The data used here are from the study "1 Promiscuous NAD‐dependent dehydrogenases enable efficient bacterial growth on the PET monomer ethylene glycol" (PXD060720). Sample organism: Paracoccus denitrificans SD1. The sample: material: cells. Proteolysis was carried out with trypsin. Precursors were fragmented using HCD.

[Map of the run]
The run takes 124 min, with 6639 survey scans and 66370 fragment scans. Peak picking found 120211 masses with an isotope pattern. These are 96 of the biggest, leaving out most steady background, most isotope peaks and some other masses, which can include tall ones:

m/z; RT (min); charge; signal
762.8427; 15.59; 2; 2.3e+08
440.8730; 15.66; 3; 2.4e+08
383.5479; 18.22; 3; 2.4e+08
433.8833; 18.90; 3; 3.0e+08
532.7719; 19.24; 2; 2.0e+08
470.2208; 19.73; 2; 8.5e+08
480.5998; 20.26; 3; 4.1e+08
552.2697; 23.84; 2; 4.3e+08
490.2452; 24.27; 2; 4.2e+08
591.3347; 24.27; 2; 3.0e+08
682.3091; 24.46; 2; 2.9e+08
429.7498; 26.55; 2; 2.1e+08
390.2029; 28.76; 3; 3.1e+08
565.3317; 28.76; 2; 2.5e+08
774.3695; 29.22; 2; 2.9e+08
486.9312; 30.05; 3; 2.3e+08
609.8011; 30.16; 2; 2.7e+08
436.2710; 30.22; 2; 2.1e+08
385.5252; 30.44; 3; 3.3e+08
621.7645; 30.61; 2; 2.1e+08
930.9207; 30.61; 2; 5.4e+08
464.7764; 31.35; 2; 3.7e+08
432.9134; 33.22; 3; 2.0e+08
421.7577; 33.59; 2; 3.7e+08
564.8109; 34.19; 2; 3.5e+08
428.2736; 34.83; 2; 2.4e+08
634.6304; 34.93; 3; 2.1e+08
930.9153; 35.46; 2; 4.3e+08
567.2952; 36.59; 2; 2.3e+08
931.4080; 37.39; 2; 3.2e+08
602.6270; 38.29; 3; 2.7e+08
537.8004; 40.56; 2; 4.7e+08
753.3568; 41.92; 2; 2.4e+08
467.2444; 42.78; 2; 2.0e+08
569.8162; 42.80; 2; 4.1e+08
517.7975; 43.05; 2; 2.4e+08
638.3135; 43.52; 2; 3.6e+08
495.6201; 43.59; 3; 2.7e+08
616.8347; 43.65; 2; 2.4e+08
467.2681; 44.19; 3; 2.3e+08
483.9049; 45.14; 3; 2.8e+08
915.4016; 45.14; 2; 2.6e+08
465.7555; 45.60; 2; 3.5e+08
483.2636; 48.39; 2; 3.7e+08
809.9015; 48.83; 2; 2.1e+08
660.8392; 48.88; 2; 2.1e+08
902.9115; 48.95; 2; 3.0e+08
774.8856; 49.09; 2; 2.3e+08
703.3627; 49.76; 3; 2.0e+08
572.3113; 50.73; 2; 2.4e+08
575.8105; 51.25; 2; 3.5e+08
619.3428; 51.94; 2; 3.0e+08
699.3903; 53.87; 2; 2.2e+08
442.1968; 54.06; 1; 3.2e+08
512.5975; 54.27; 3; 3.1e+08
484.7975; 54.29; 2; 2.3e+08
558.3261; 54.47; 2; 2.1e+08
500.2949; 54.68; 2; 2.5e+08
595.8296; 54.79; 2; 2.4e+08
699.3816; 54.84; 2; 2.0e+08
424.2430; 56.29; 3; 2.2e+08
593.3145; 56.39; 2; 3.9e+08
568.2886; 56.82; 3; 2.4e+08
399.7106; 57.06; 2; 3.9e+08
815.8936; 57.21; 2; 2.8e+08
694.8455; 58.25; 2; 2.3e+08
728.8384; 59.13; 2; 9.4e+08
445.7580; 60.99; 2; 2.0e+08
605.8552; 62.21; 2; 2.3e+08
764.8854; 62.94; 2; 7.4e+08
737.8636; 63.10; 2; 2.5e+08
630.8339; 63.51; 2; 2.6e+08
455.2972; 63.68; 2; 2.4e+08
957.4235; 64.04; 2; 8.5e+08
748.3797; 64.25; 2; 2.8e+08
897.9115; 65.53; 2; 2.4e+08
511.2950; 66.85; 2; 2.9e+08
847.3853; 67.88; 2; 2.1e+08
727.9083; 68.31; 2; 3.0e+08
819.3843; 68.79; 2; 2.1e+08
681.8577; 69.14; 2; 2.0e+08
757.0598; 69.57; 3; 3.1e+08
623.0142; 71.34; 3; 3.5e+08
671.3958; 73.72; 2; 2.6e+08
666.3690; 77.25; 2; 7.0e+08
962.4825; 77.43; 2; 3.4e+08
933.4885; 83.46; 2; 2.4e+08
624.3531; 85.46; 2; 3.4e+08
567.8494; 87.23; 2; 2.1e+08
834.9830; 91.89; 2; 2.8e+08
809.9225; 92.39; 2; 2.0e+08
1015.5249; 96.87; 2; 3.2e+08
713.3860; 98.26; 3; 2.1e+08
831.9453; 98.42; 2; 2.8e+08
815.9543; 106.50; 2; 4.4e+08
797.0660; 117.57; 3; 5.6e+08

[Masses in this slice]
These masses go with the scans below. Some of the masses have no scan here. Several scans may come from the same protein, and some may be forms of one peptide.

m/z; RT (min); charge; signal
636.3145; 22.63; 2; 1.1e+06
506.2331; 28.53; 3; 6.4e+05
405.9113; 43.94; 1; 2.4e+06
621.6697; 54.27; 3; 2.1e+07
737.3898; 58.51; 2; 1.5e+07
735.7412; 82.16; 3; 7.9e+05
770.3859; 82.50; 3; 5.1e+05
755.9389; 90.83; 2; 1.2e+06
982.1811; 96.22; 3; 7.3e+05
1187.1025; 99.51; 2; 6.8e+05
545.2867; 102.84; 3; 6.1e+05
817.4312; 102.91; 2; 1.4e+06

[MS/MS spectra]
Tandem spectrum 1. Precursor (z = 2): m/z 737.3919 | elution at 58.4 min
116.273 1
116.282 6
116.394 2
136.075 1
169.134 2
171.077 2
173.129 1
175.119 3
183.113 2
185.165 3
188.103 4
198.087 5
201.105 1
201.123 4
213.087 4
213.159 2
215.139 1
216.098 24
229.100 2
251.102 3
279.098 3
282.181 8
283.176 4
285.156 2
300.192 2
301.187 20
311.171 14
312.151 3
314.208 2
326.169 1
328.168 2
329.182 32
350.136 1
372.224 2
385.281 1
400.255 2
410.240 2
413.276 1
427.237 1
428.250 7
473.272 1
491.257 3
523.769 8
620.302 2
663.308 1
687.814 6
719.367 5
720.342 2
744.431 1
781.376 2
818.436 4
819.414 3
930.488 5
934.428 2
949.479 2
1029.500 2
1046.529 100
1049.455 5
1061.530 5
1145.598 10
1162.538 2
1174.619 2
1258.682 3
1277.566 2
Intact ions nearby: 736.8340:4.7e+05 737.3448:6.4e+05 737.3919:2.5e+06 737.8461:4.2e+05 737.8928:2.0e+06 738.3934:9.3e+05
Leading candidate: no peptide assigned
Several fragments fit a peptide of similar m/z: VTVIMGEASLTAPGK (2+, m/z 737.40): b2 201.123, b3 300.192, y3 301.187, y4 372.224, b4 413.276, y5 473.272, y10 930.488, y11 1061.530, y12 1174.619

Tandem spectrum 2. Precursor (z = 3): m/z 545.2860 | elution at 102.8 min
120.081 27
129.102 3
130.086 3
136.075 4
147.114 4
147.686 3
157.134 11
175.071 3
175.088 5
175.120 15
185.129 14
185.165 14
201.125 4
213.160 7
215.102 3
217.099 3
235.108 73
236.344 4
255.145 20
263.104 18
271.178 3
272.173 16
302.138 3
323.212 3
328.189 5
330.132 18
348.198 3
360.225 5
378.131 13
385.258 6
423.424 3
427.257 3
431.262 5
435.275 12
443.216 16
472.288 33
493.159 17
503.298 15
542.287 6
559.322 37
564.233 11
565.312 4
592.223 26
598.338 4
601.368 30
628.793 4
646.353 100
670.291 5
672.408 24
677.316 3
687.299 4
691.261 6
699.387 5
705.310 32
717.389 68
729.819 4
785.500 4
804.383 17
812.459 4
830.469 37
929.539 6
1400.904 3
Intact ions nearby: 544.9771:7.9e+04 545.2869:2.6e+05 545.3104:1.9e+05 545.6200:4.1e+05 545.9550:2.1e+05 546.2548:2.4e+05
Leading candidate: DFDDVLVLASSSLPR [high]
Source protein: Zinc ribbon domain-containing protein (Pden_2947, A1B687)
Peak annotations:
120.081 27 F immonium
129.102 3 unassigned
130.086 3 unassigned
136.075 4 unassigned
147.114 4 unassigned
147.686 3 unassigned
157.134 11 internal-LA-CO
175.071 3 internal-SS
175.088 5 unassigned
175.120 15 y1
185.129 14 internal-LA
185.165 14 internal-VL-CO
201.125 4 internal-SL
213.160 7 internal-VL
215.102 3 internal-DV
217.099 3 unassigned
235.108 73 a2
236.344 4 unassigned
255.145 20 y2-NH3
263.104 18 b2
271.178 3 unassigned
272.173 16 y2
302.138 3 unassigned
323.212 3 unassigned
328.189 5 internal-DVL
330.132 18 internal-DDV
348.198 3 unassigned
360.225 5 unassigned
378.131 13 b3
385.258 6 y3
423.424 3 unassigned
427.257 3 internal-DVLV
431.262 5 unassigned
435.275 12 unassigned
443.216 16 internal-DDVL
472.288 33 y4
493.159 17 b4
503.298 15 unassigned
542.287 6 y5-NH3
559.322 37 y5
564.233 11 a5
565.312 4 unassigned
592.223 26 b5
598.338 4 unassigned
601.368 30 unassigned
628.793 4 unassigned
646.353 100 y6
670.291 5 unassigned
672.408 24 unassigned
677.316 3 a6
687.299 4 b6-H2O
691.261 6 unassigned
699.387 5 y7-H2O
705.310 32 b6
717.389 68 y7
729.819 4 unassigned
785.500 4 unassigned
804.383 17 b7
812.459 4 y8-H2O
830.469 37 y8
929.539 6 y9
1400.904 3 unassigned

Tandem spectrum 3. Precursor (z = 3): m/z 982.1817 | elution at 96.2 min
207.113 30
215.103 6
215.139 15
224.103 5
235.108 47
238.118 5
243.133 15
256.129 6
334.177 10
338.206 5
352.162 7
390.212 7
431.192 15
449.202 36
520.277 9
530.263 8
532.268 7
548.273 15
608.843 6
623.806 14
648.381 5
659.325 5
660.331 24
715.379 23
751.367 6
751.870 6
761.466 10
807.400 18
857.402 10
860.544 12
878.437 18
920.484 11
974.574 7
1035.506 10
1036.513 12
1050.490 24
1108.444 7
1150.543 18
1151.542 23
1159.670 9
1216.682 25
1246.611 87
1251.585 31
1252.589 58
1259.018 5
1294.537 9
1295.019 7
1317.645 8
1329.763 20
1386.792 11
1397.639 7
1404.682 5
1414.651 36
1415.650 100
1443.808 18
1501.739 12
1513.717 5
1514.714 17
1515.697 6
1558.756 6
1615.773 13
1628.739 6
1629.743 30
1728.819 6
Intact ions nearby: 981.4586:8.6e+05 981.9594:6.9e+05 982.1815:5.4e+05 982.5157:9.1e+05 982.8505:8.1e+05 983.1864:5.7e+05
Leading candidate: GLGGLHLLVNNAGIGGPSAPVGDYPLDGWK [high]
Source protein: Short-chain dehydrogenase/reductase SDR (Pden_2377, A1B4M3)
Peak annotations:
207.113 30 unassigned
215.103 6 unassigned
215.139 15 unassigned
224.103 5 unassigned
235.108 47 unassigned
238.118 5 internal-PSA-H2O
243.133 15 unassigned
256.129 6 internal-PSA
334.177 10 unassigned
338.206 5 unassigned
352.162 7 unassigned
390.212 7 y3
431.192 15 unassigned
449.202 36 unassigned
520.277 9 unassigned
530.263 8 unassigned
532.268 7 unassigned
548.273 15 unassigned
608.843 6 b13(2+)
623.806 14 y11(2+)
648.381 5 b7
659.325 5 y12(2+)
660.331 24 unassigned
715.379 23 y6
751.367 6 y14(2+)
751.870 6 y14(2+) 13C
761.466 10 b8
807.400 18 unassigned
857.402 10 unassigned
860.544 12 b9
878.437 18 y7
920.484 11 unassigned
974.574 7 b10
1035.506 10 unassigned
1036.513 12 unassigned
1050.490 24 y9
1108.444 7 unassigned
1150.543 18 unassigned
1151.542 23 unassigned
1159.670 9 b12
1216.682 25 b13
1246.611 87 y11
1251.585 31 unassigned
1252.589 58 unassigned
1259.018 5 unassigned
1294.537 9 unassigned
1295.019 7 unassigned
1317.645 8 y12
1329.763 20 b14
1386.792 11 b15
1397.639 7 unassigned
1404.682 5 y13
1414.651 36 unassigned
1415.650 100 unassigned
1443.808 18 b16
1501.739 12 y14
1513.717 5 unassigned
1514.714 17 unassigned
1515.697 6 unassigned
1558.756 6 y15
1615.773 13 y16
1628.739 6 unassigned
1629.743 30 unassigned
1728.819 6 unassigned
Probably co-isolated: SFVDVYTDDLFGAEIDR (2+, m/z 981.46): b2 235.108, b3 334.177, b4 449.202, b5 548.273, y6 660.331, y7 807.400, y8 920.484, y9 1035.506, y10 1150.543, y11 1251.585, y12 1414.651, y13 1513.717, y14 1628.739

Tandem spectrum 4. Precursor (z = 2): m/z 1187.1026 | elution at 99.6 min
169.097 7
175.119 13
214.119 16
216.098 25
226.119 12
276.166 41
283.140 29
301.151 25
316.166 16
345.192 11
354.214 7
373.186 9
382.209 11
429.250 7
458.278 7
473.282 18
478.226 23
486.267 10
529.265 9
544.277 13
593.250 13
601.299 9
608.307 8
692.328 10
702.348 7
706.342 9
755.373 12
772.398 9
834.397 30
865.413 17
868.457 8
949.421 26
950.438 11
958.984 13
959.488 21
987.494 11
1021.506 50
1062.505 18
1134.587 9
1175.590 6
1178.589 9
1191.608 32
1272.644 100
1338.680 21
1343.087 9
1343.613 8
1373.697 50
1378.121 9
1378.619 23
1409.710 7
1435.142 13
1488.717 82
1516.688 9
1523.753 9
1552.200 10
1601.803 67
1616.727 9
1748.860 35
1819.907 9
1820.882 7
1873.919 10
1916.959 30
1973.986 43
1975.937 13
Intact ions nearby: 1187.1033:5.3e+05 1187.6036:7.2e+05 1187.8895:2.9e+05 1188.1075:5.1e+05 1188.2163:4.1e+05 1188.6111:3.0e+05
Leading candidate: VNSVGPAFIDTPLLDQLDSDTR [high]
Source protein: Short-chain dehydrogenase/reductase SDR (Pden_2377, A1B4M3)
Peak annotations:
169.097 7 internal-PA
175.119 13 y1
214.119 16 b2
216.098 25 unassigned
226.119 12 internal-GPA
276.166 41 y2
283.140 29 b3-H2O
301.151 25 b3
316.166 16 internal-PAF
345.192 11 unassigned
354.214 7 unassigned
373.186 9 y3-H2O
382.209 11 b4-H2O
429.250 7 internal-PAFI
458.278 7 unassigned
473.282 18 unassigned
478.226 23 y4
486.267 10 unassigned
529.265 9 unassigned
544.277 13 internal-PAFID
593.250 13 y5
601.299 9 unassigned
608.307 8 b7-NH3
692.328 10 unassigned
702.348 7 unassigned
706.342 9 y6
755.373 12 b8-NH3
772.398 9 b8
834.397 30 y7
865.413 17 unassigned
868.457 8 b9-NH3
949.421 26 y8
950.438 11 unassigned
958.984 13 y17(2+)
959.488 21 y17(2+) 13C
987.494 11 y18(2+)
1021.506 50 unassigned
1062.505 18 y9
1134.587 9 unassigned
1175.590 6 y10
1178.589 9 parent-NH3(2+)
1191.608 32 unassigned
1272.644 100 y11
1338.680 21 unassigned
1343.087 9 unassigned
1343.613 8 unassigned
1373.697 50 y12
1378.121 9 unassigned
1378.619 23 unassigned
1409.710 7 unassigned
1435.142 13 unassigned
1488.717 82 y13
1516.688 9 unassigned
1523.753 9 unassigned
1552.200 10 unassigned
1601.803 67 y14
1616.727 9 unassigned
1748.860 35 y15
1819.907 9 y16
1820.882 7 unassigned
1873.919 10 unassigned
1916.959 30 y17
1973.986 43 y18
1975.937 13 unassigned

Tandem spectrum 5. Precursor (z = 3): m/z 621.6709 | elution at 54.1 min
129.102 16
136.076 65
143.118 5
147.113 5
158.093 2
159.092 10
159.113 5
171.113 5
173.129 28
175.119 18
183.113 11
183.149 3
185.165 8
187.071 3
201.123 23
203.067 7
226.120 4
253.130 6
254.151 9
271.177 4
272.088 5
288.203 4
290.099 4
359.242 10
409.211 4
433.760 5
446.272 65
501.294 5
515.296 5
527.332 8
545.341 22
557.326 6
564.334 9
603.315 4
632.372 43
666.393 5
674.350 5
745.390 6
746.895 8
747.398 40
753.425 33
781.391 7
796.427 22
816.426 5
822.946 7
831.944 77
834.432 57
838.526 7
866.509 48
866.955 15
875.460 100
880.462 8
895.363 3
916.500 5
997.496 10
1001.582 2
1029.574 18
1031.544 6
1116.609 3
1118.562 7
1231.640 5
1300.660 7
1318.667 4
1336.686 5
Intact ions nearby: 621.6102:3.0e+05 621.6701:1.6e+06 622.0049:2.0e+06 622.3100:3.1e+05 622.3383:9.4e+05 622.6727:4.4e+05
Leading candidate: LSARYRNSWLDNLVR [low]
Source protein: ABC transporter permease (DI616_14785, A0A533I3W1), if the peptide is right
Peak annotations:
129.102 16 unassigned
136.076 65 Y immonium
143.118 5 unassigned
147.113 5 unassigned
158.093 2 y1-NH3
159.092 10 W immonium
159.113 5 unassigned
171.113 5 unassigned
173.129 28 a2
175.119 18 y1
183.113 11 b2-H2O
183.149 3 unassigned
185.165 8 unassigned
187.071 3 unassigned
201.123 23 b2
203.067 7 unassigned
226.120 4 unassigned
253.130 6 unassigned
254.151 9 b3-H2O
271.177 4 unassigned
272.088 5 unassigned
288.203 4 unassigned
290.099 4 unassigned
359.242 10 unassigned
409.211 4 unassigned
433.760 5 unassigned
446.272 65 unassigned
501.294 5 unassigned
515.296 5 unassigned
527.332 8 unassigned
545.341 22 unassigned
557.326 6 unassigned
564.334 9 unassigned
603.315 4 unassigned
632.372 43 unassigned
666.393 5 unassigned
674.350 5 unassigned
745.390 6 unassigned
746.895 8 unassigned
747.398 40 unassigned
753.425 33 unassigned
781.391 7 unassigned
796.427 22 y12(2+)
816.426 5 unassigned
822.946 7 y13-H2O(2+)
831.944 77 y13(2+)
834.432 57 unassigned
838.526 7 unassigned
866.509 48 unassigned
866.955 15 y14-NH3(2+)
875.460 100 y14(2+)
880.462 8 unassigned
895.363 3 unassigned
916.500 5 unassigned
997.496 10 unassigned
1001.582 2 unassigned
1029.574 18 unassigned
1031.544 6 unassigned
1116.609 3 unassigned
1118.562 7 unassigned
1231.640 5 unassigned
1300.660 7 unassigned
1318.667 4 unassigned
1336.686 5 unassigned

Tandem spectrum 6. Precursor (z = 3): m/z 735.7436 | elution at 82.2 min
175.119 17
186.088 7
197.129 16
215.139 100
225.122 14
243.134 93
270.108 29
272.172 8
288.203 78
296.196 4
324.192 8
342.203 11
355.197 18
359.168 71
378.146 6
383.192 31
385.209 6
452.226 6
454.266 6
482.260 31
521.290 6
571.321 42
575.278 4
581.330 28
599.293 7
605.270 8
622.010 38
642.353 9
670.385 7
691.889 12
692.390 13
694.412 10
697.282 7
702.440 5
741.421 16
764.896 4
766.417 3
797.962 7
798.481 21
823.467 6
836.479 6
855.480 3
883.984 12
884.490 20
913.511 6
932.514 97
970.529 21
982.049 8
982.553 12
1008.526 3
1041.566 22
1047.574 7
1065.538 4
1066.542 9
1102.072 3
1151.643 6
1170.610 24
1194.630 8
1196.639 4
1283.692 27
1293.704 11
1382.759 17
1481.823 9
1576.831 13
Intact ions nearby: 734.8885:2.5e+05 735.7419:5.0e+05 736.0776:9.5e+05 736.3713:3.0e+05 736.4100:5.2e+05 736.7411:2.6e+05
Leading candidate: EIVPGDIVVIEAGDKVPADLR [high]
Source protein: ATPase, P-type (Transporting), HAD superfamily, subfamily IC (Pden_5102, A1BCB8)
Peak annotations:
175.119 17 y1
186.088 7 unassigned
197.129 16 internal-VP
215.139 100 a2
225.122 14 b2-H2O
243.134 93 b2
270.108 29 internal-PGD
272.172 8 unassigned
288.203 78 y2
296.196 4 unassigned
324.192 8 b3-H2O
342.203 11 b3
355.197 18 unassigned
359.168 71 unassigned
378.146 6 unassigned
383.192 31 internal-PGDI
385.209 6 internal-GDIV
452.226 6 unassigned
454.266 6 unassigned
482.260 31 internal-PGDIV
521.290 6 y10(2+)
571.321 42 y5
575.278 4 unassigned
581.330 28 internal-PGDIVV
599.293 7 unassigned
605.270 8 unassigned
622.010 38 y18(3+)
642.353 9 y12(2+)
670.385 7 y6
691.889 12 y13(2+)
692.390 13 y13(2+) 13C
694.412 10 unassigned
697.282 7 unassigned
702.440 5 unassigned
741.421 16 y14(2+)
764.896 4 unassigned
766.417 3 unassigned
797.962 7 y15(2+)
798.481 21 y7
823.467 6 b8
836.479 6 unassigned
855.480 3 y16(2+)
883.984 12 y17(2+)
884.490 20 y17(2+) 13C
913.511 6 y8
932.514 97 y18(2+)
970.529 21 y9
982.049 8 y19(2+)
982.553 12 y19(2+) 13C
1008.526 3 unassigned
1041.566 22 y10
1047.574 7 unassigned
1065.538 4 unassigned
1066.542 9 unassigned
1102.072 3 unassigned
1151.643 6 unassigned
1170.610 24 y11
1194.630 8 unassigned
1196.639 4 unassigned
1283.692 27 y12
1293.704 11 unassigned
1382.759 17 y13
1481.823 9 y14
1576.831 13 unassigned

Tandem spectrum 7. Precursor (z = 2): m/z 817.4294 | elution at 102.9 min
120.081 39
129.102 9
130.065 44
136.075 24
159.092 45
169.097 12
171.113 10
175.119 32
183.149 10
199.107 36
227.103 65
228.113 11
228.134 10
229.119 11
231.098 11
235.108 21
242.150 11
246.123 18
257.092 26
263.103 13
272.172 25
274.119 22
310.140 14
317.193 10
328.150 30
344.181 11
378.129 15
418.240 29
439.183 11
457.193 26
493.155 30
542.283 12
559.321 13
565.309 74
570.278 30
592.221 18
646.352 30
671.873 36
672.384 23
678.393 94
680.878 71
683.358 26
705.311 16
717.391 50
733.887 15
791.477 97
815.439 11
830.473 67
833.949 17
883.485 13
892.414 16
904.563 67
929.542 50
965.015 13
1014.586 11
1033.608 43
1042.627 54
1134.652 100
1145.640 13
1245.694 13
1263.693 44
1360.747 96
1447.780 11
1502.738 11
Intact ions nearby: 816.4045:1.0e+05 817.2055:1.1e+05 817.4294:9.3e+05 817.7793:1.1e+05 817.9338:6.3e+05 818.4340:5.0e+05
Same neutral mass as scan 2, in a different charge state and at about the same time. The peaks in common include scan 2's b6, y1, y2, y5, y6, y7, y8 and y9.
Leading candidate: DFDDVLVLASSSLPR [fairly high]
Source protein: Zinc ribbon domain-containing protein (Pden_2947, A1B687)
Peak annotations:
120.081 39 F immonium
129.102 9 unassigned
130.065 44 unassigned
136.075 24 unassigned
159.092 45 unassigned
169.097 12 unassigned
171.113 10 unassigned
175.119 32 y1
183.149 10 unassigned
199.107 36 unassigned
227.103 65 unassigned
228.113 11 unassigned
228.134 10 unassigned
229.119 11 unassigned
231.098 11 unassigned
235.108 21 a2
242.150 11 unassigned
246.123 18 unassigned
257.092 26 unassigned
263.103 13 b2
272.172 25 y2
274.119 22 unassigned
310.140 14 unassigned
317.193 10 unassigned
328.150 30 unassigned
344.181 11 unassigned
378.129 15 b3
418.240 29 unassigned
439.183 11 unassigned
457.193 26 unassigned
493.155 30 b4
542.283 12 unassigned
559.321 13 y5
565.309 74 unassigned
570.278 30 unassigned
592.221 18 b5
646.352 30 y6
671.873 36 unassigned
672.384 23 unassigned
678.393 94 unassigned
680.878 71 unassigned
683.358 26 unassigned
705.311 16 b6
717.391 50 y7
733.887 15 unassigned
791.477 97 unassigned
815.439 11 unassigned
830.473 67 y8
833.949 17 unassigned
883.485 13 unassigned
892.414 16 unassigned
904.563 67 unassigned
929.542 50 y9
965.015 13 unassigned
1014.586 11 unassigned
1033.608 43 unassigned
1042.627 54 y10
1134.652 100 unassigned
1145.640 13 unassigned
1245.694 13 unassigned
1263.693 44 unassigned
1360.747 96 unassigned
1447.780 11 unassigned
1502.738 11 unassigned
Probably co-isolated: WSPETELLLFTAAR (2+, m/z 817.43): b2 274.119, y3 317.193, y4 418.240, y5 565.309, y6 678.393, y7 791.477, y8 904.563, y9 1033.608, y10 1134.652, y11 1263.693, y12 1360.747, y13 1447.780

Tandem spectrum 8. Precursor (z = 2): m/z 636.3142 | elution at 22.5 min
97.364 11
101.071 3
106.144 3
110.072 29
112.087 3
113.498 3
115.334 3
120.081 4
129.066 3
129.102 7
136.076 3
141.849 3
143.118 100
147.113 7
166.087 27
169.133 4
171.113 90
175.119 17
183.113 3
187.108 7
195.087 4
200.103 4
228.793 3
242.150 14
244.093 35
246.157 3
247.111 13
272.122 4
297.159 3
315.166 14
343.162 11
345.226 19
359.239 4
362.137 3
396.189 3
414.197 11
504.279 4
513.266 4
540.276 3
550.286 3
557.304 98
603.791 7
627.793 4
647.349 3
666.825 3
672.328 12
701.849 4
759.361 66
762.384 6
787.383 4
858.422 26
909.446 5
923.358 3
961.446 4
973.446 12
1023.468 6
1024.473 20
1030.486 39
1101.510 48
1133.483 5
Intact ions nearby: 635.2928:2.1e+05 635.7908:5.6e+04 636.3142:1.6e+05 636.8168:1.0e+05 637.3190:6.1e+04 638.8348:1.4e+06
Leading candidate: AVAGDVSDPDAVR [high]
Source protein: Short-chain dehydrogenase/reductase SDR (Pden_2377, A1B4M3)
Peak annotations:
97.364 11 unassigned
101.071 3 internal-AG-CO
106.144 3 unassigned
110.072 29 unassigned
112.087 3 R-NH3 immonium
113.498 3 unassigned
115.334 3 unassigned
120.081 4 unassigned
129.066 3 internal-AG
129.102 7 unassigned
136.076 3 unassigned
141.849 3 unassigned
143.118 100 a2
147.113 7 unassigned
166.087 27 unassigned
169.133 4 unassigned
171.113 90 b2
175.119 17 y1
183.113 3 unassigned
187.108 7 internal-VS
195.087 4 unassigned
200.103 4 unassigned
228.793 3 unassigned
242.150 14 b3
244.093 35 internal-AGD
246.157 3 unassigned
247.111 13 unassigned
272.122 4 internal-GDV
297.159 3 unassigned
315.166 14 unassigned
343.162 11 internal-VAGD
345.226 19 y3
359.239 4 unassigned
362.137 3 unassigned
396.189 3 b5-H2O
414.197 11 b5
504.279 4 unassigned
513.266 4 b6
540.276 3 y5-NH3
550.286 3 unassigned
557.304 98 y5
603.791 7 unassigned
627.793 4 parent-NH3(2+)
647.349 3 unassigned
666.825 3 unassigned
672.328 12 y6
701.849 4 unassigned
759.361 66 y7
762.384 6 unassigned
787.383 4 unassigned
858.422 26 y8
909.446 5 unassigned
923.358 3 unassigned
961.446 4 unassigned
973.446 12 y9
1023.468 6 unassigned
1024.473 20 unassigned
1030.486 39 y10
1101.510 48 y11
1133.483 5 unassigned

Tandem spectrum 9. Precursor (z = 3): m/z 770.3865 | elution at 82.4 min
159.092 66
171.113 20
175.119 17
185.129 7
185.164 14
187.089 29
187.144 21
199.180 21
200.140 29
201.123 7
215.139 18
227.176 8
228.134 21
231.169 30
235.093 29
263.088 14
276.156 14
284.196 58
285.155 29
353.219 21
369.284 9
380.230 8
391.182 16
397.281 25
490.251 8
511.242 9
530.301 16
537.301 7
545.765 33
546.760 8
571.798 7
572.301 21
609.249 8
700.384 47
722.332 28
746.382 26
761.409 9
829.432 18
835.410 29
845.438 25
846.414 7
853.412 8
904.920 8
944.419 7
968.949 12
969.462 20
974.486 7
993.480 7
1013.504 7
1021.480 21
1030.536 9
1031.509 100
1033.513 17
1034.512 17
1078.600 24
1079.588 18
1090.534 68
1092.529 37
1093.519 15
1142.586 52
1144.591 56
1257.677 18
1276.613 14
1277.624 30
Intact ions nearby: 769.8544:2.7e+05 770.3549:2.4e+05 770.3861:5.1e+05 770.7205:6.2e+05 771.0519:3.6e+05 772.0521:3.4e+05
Leading candidate: no peptide assigned

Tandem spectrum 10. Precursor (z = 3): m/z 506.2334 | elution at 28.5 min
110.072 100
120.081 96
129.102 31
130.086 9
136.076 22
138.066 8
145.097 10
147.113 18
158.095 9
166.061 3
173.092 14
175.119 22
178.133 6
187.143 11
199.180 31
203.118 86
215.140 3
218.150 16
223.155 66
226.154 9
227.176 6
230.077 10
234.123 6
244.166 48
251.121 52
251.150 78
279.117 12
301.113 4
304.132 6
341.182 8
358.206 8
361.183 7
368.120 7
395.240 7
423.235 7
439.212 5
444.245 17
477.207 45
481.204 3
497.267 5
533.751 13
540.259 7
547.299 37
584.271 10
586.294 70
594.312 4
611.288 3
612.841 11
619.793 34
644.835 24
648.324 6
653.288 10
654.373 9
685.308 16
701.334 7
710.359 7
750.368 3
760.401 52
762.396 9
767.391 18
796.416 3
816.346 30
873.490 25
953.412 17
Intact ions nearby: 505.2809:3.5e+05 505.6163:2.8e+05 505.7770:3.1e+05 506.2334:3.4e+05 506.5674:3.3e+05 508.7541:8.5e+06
Leading candidate: FMATLHDDPQGER [high]
Source protein: ATPase, P-type (Transporting), HAD superfamily, subfamily IC (Pden_5102, A1BCB8)
Peak annotations:
110.072 100 H immonium
120.081 96 F immonium
129.102 31 unassigned
130.086 9 unassigned
136.076 22 unassigned
138.066 8 unassigned
145.097 10 internal-AT-CO
147.113 18 unassigned
158.095 9 y1-NH3
166.061 3 unassigned
173.092 14 internal-AT
175.119 22 y1
178.133 6 unassigned
187.143 11 internal-TL-CO
199.180 31 unassigned
203.118 86 unassigned
215.140 3 internal-TL
218.150 16 unassigned
223.155 66 internal-LH-CO
226.154 9 unassigned
227.176 6 unassigned
230.077 10 unassigned
234.123 6 unassigned
244.166 48 unassigned
251.121 52 a2
251.150 78 internal-LH
279.117 12 b2
301.113 4 unassigned
304.132 6 internal-MAT
341.182 8 unassigned
358.206 8 unassigned
361.183 7 y3
368.120 7 internal-HDD
395.240 7 unassigned
423.235 7 internal-ATLH
439.212 5 unassigned
444.245 17 unassigned
477.207 45 y8(2+)
481.204 3 internal-LHDD
497.267 5 unassigned
533.751 13 y9(2+)
540.259 7 unassigned
547.299 37 unassigned
584.271 10 y10(2+)
586.294 70 y5
594.312 4 unassigned
611.288 3 y11-NH3(2+)
612.841 11 unassigned
619.793 34 y11(2+)
644.835 24 unassigned
648.324 6 unassigned
653.288 10 unassigned
654.373 9 unassigned
685.308 16 y12(2+)
701.334 7 b6
710.359 7 unassigned
750.368 3 unassigned
760.401 52 unassigned
762.396 9 unassigned
767.391 18 unassigned
796.416 3 unassigned
816.346 30 y7
873.490 25 unassigned
953.412 17 y8

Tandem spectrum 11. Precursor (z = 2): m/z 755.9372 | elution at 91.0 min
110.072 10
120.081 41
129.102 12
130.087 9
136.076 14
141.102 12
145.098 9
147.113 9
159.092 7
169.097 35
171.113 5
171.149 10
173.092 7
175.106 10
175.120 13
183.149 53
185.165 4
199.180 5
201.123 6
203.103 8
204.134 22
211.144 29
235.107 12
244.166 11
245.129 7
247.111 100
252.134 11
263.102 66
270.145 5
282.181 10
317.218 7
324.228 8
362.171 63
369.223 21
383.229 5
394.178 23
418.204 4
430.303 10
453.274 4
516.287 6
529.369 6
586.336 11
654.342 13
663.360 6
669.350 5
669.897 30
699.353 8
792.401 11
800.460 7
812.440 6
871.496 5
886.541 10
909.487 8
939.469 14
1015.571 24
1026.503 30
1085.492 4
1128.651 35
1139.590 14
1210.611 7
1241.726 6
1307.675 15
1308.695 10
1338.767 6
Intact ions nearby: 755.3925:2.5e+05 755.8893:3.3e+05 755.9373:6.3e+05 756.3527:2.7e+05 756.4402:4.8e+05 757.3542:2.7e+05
Leading candidate: ATPILEEDLVLIGK [high]
Source protein: Transcriptional regulator, LysR family (Pden_4880, A1BBP6)
Peak annotations:
110.072 10 unassigned
120.081 41 unassigned
129.102 12 y1-H2O
130.087 9 y1-NH3
136.076 14 unassigned
141.102 12 unassigned
145.098 9 a2
147.113 9 y1
159.092 7 unassigned
169.097 35 unassigned
171.113 5 unassigned
171.149 10 unassigned
173.092 7 b2
175.106 10 unassigned
175.120 13 unassigned
183.149 53 unassigned
185.165 4 unassigned
199.180 5 unassigned
201.123 6 unassigned
203.103 8 unassigned
204.134 22 y2
211.144 29 unassigned
235.107 12 unassigned
244.166 11 unassigned
245.129 7 unassigned
247.111 100 unassigned
252.134 11 b3-H2O
263.102 66 unassigned
270.145 5 b3
282.181 10 unassigned
317.218 7 y3
324.228 8 internal-PIL
362.171 63 unassigned
369.223 21 unassigned
383.229 5 b4
394.178 23 unassigned
418.204 4 unassigned
430.303 10 y4
453.274 4 internal-PILE
516.287 6 unassigned
529.369 6 y5
586.336 11 unassigned
654.342 13 unassigned
663.360 6 unassigned
669.350 5 unassigned
669.897 30 y12(2+)
699.353 8 unassigned
792.401 11 unassigned
800.460 7 unassigned
812.440 6 unassigned
871.496 5 unassigned
886.541 10 unassigned
909.487 8 unassigned
939.469 14 unassigned
1015.571 24 y9
1026.503 30 unassigned
1085.492 4 unassigned
1128.651 35 y10
1139.590 14 unassigned
1210.611 7 unassigned
1241.726 6 y11
1307.675 15 unassigned
1308.695 10 unassigned
1338.767 6 unassigned

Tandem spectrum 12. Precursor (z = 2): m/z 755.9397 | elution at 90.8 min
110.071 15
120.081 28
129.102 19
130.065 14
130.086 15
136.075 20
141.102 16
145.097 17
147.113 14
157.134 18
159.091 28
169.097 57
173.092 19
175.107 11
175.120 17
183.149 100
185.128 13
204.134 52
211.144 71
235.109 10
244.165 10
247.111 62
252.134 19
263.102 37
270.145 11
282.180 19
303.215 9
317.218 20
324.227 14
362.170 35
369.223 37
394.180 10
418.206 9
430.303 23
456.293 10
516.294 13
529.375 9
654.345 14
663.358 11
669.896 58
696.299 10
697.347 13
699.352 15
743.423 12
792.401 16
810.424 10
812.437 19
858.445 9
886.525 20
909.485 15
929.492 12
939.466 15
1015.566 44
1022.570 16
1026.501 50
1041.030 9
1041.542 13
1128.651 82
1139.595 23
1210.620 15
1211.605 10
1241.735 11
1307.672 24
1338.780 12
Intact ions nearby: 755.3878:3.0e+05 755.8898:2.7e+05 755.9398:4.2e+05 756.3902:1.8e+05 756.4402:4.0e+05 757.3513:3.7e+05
The same precursor as scan 11 and at about the same time. Recurring here: scan 11's y2, y3, y4, y5, y9, y10, y11 and y12(2+).
Leading candidate: ATPILEEDLVLIGK [high]
Source protein: Transcriptional regulator, LysR family (Pden_4880, A1BBP6)
Peak annotations:
110.071 15 unassigned
120.081 28 unassigned
129.102 19 y1-H2O
130.065 14 unassigned
130.086 15 y1-NH3
136.075 20 unassigned
141.102 16 unassigned
145.097 17 a2
147.113 14 y1
157.134 18 unassigned
159.091 28 unassigned
169.097 57 unassigned
173.092 19 b2
175.107 11 unassigned
175.120 17 unassigned
183.149 100 unassigned
185.128 13 unassigned
204.134 52 y2
211.144 71 unassigned
235.109 10 unassigned
244.165 10 unassigned
247.111 62 unassigned
252.134 19 b3-H2O
263.102 37 unassigned
270.145 11 b3
282.180 19 unassigned
303.215 9 unassigned
317.218 20 y3
324.227 14 internal-PIL
362.170 35 unassigned
369.223 37 unassigned
394.180 10 unassigned
418.206 9 unassigned
430.303 23 y4
456.293 10 unassigned
516.294 13 unassigned
529.375 9 y5
654.345 14 unassigned
663.358 11 unassigned
669.896 58 y12(2+)
696.299 10 unassigned
697.347 13 unassigned
699.352 15 unassigned
743.423 12 unassigned
792.401 16 unassigned
810.424 10 unassigned
812.437 19 unassigned
858.445 9 unassigned
886.525 20 y8
909.485 15 unassigned
929.492 12 unassigned
939.466 15 unassigned
1015.566 44 y9
1022.570 16 unassigned
1026.501 50 unassigned
1041.030 9 unassigned
1041.542 13 unassigned
1128.651 82 y10
1139.595 23 unassigned
1210.620 15 unassigned
1211.605 10 unassigned
1241.735 11 y11
1307.672 24 unassigned
1338.780 12 y12

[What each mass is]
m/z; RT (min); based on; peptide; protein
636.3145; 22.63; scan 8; AVAGDVSDPDAVR; Short-chain dehydrogenase/reductase SDR (A1B4M3)
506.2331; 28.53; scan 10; FMATLHDDPQGER; ATPase, P-type (Transporting), HAD superfamily, subfamily IC (A1BCB8)
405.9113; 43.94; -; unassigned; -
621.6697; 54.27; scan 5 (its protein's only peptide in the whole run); LSARYRNSWLDNLVR (uncertain); ABC transporter permease (A0A533I3W1), if the peptide is right (rests on one peptide)
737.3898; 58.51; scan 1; unassigned; -
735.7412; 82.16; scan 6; EIVPGDIVVIEAGDKVPADLR; ATPase, P-type (Transporting), HAD superfamily, subfamily IC (A1BCB8)
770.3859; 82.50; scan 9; unassigned; -
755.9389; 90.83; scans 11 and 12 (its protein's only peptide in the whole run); ATPILEEDLVLIGK; Transcriptional regulator, LysR family (A1BBP6) (rests on one peptide)
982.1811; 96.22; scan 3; GLGGLHLLVNNAGIGGPSAPVGDYPLDGWK; Short-chain dehydrogenase/reductase SDR (A1B4M3)
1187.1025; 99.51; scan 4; VNSVGPAFIDTPLLDQLDSDTR; Short-chain dehydrogenase/reductase SDR (A1B4M3)
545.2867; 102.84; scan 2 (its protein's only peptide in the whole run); DFDDVLVLASSSLPR; Zinc ribbon domain-containing protein (A1B687) (rests on one peptide)
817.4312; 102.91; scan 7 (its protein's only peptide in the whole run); DFDDVLVLASSSLPR; Zinc ribbon domain-containing protein (A1B687) (rests on one peptide)

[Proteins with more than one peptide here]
- Scans 3, 4 and 8: 3 peptides of Short-chain dehydrogenase/reductase SDR (Pden_2377, A1B4M3). These scans cover residues 60-72, 80-109 and 181-202 of its 249 residues.
- Scans 6 and 10: 2 peptides of ATPase, P-type (Transporting), HAD superfamily, subfamily IC (Pden_5102, A1BCB8). These scans cover residues 140-160 and 449-461 of its 899 residues.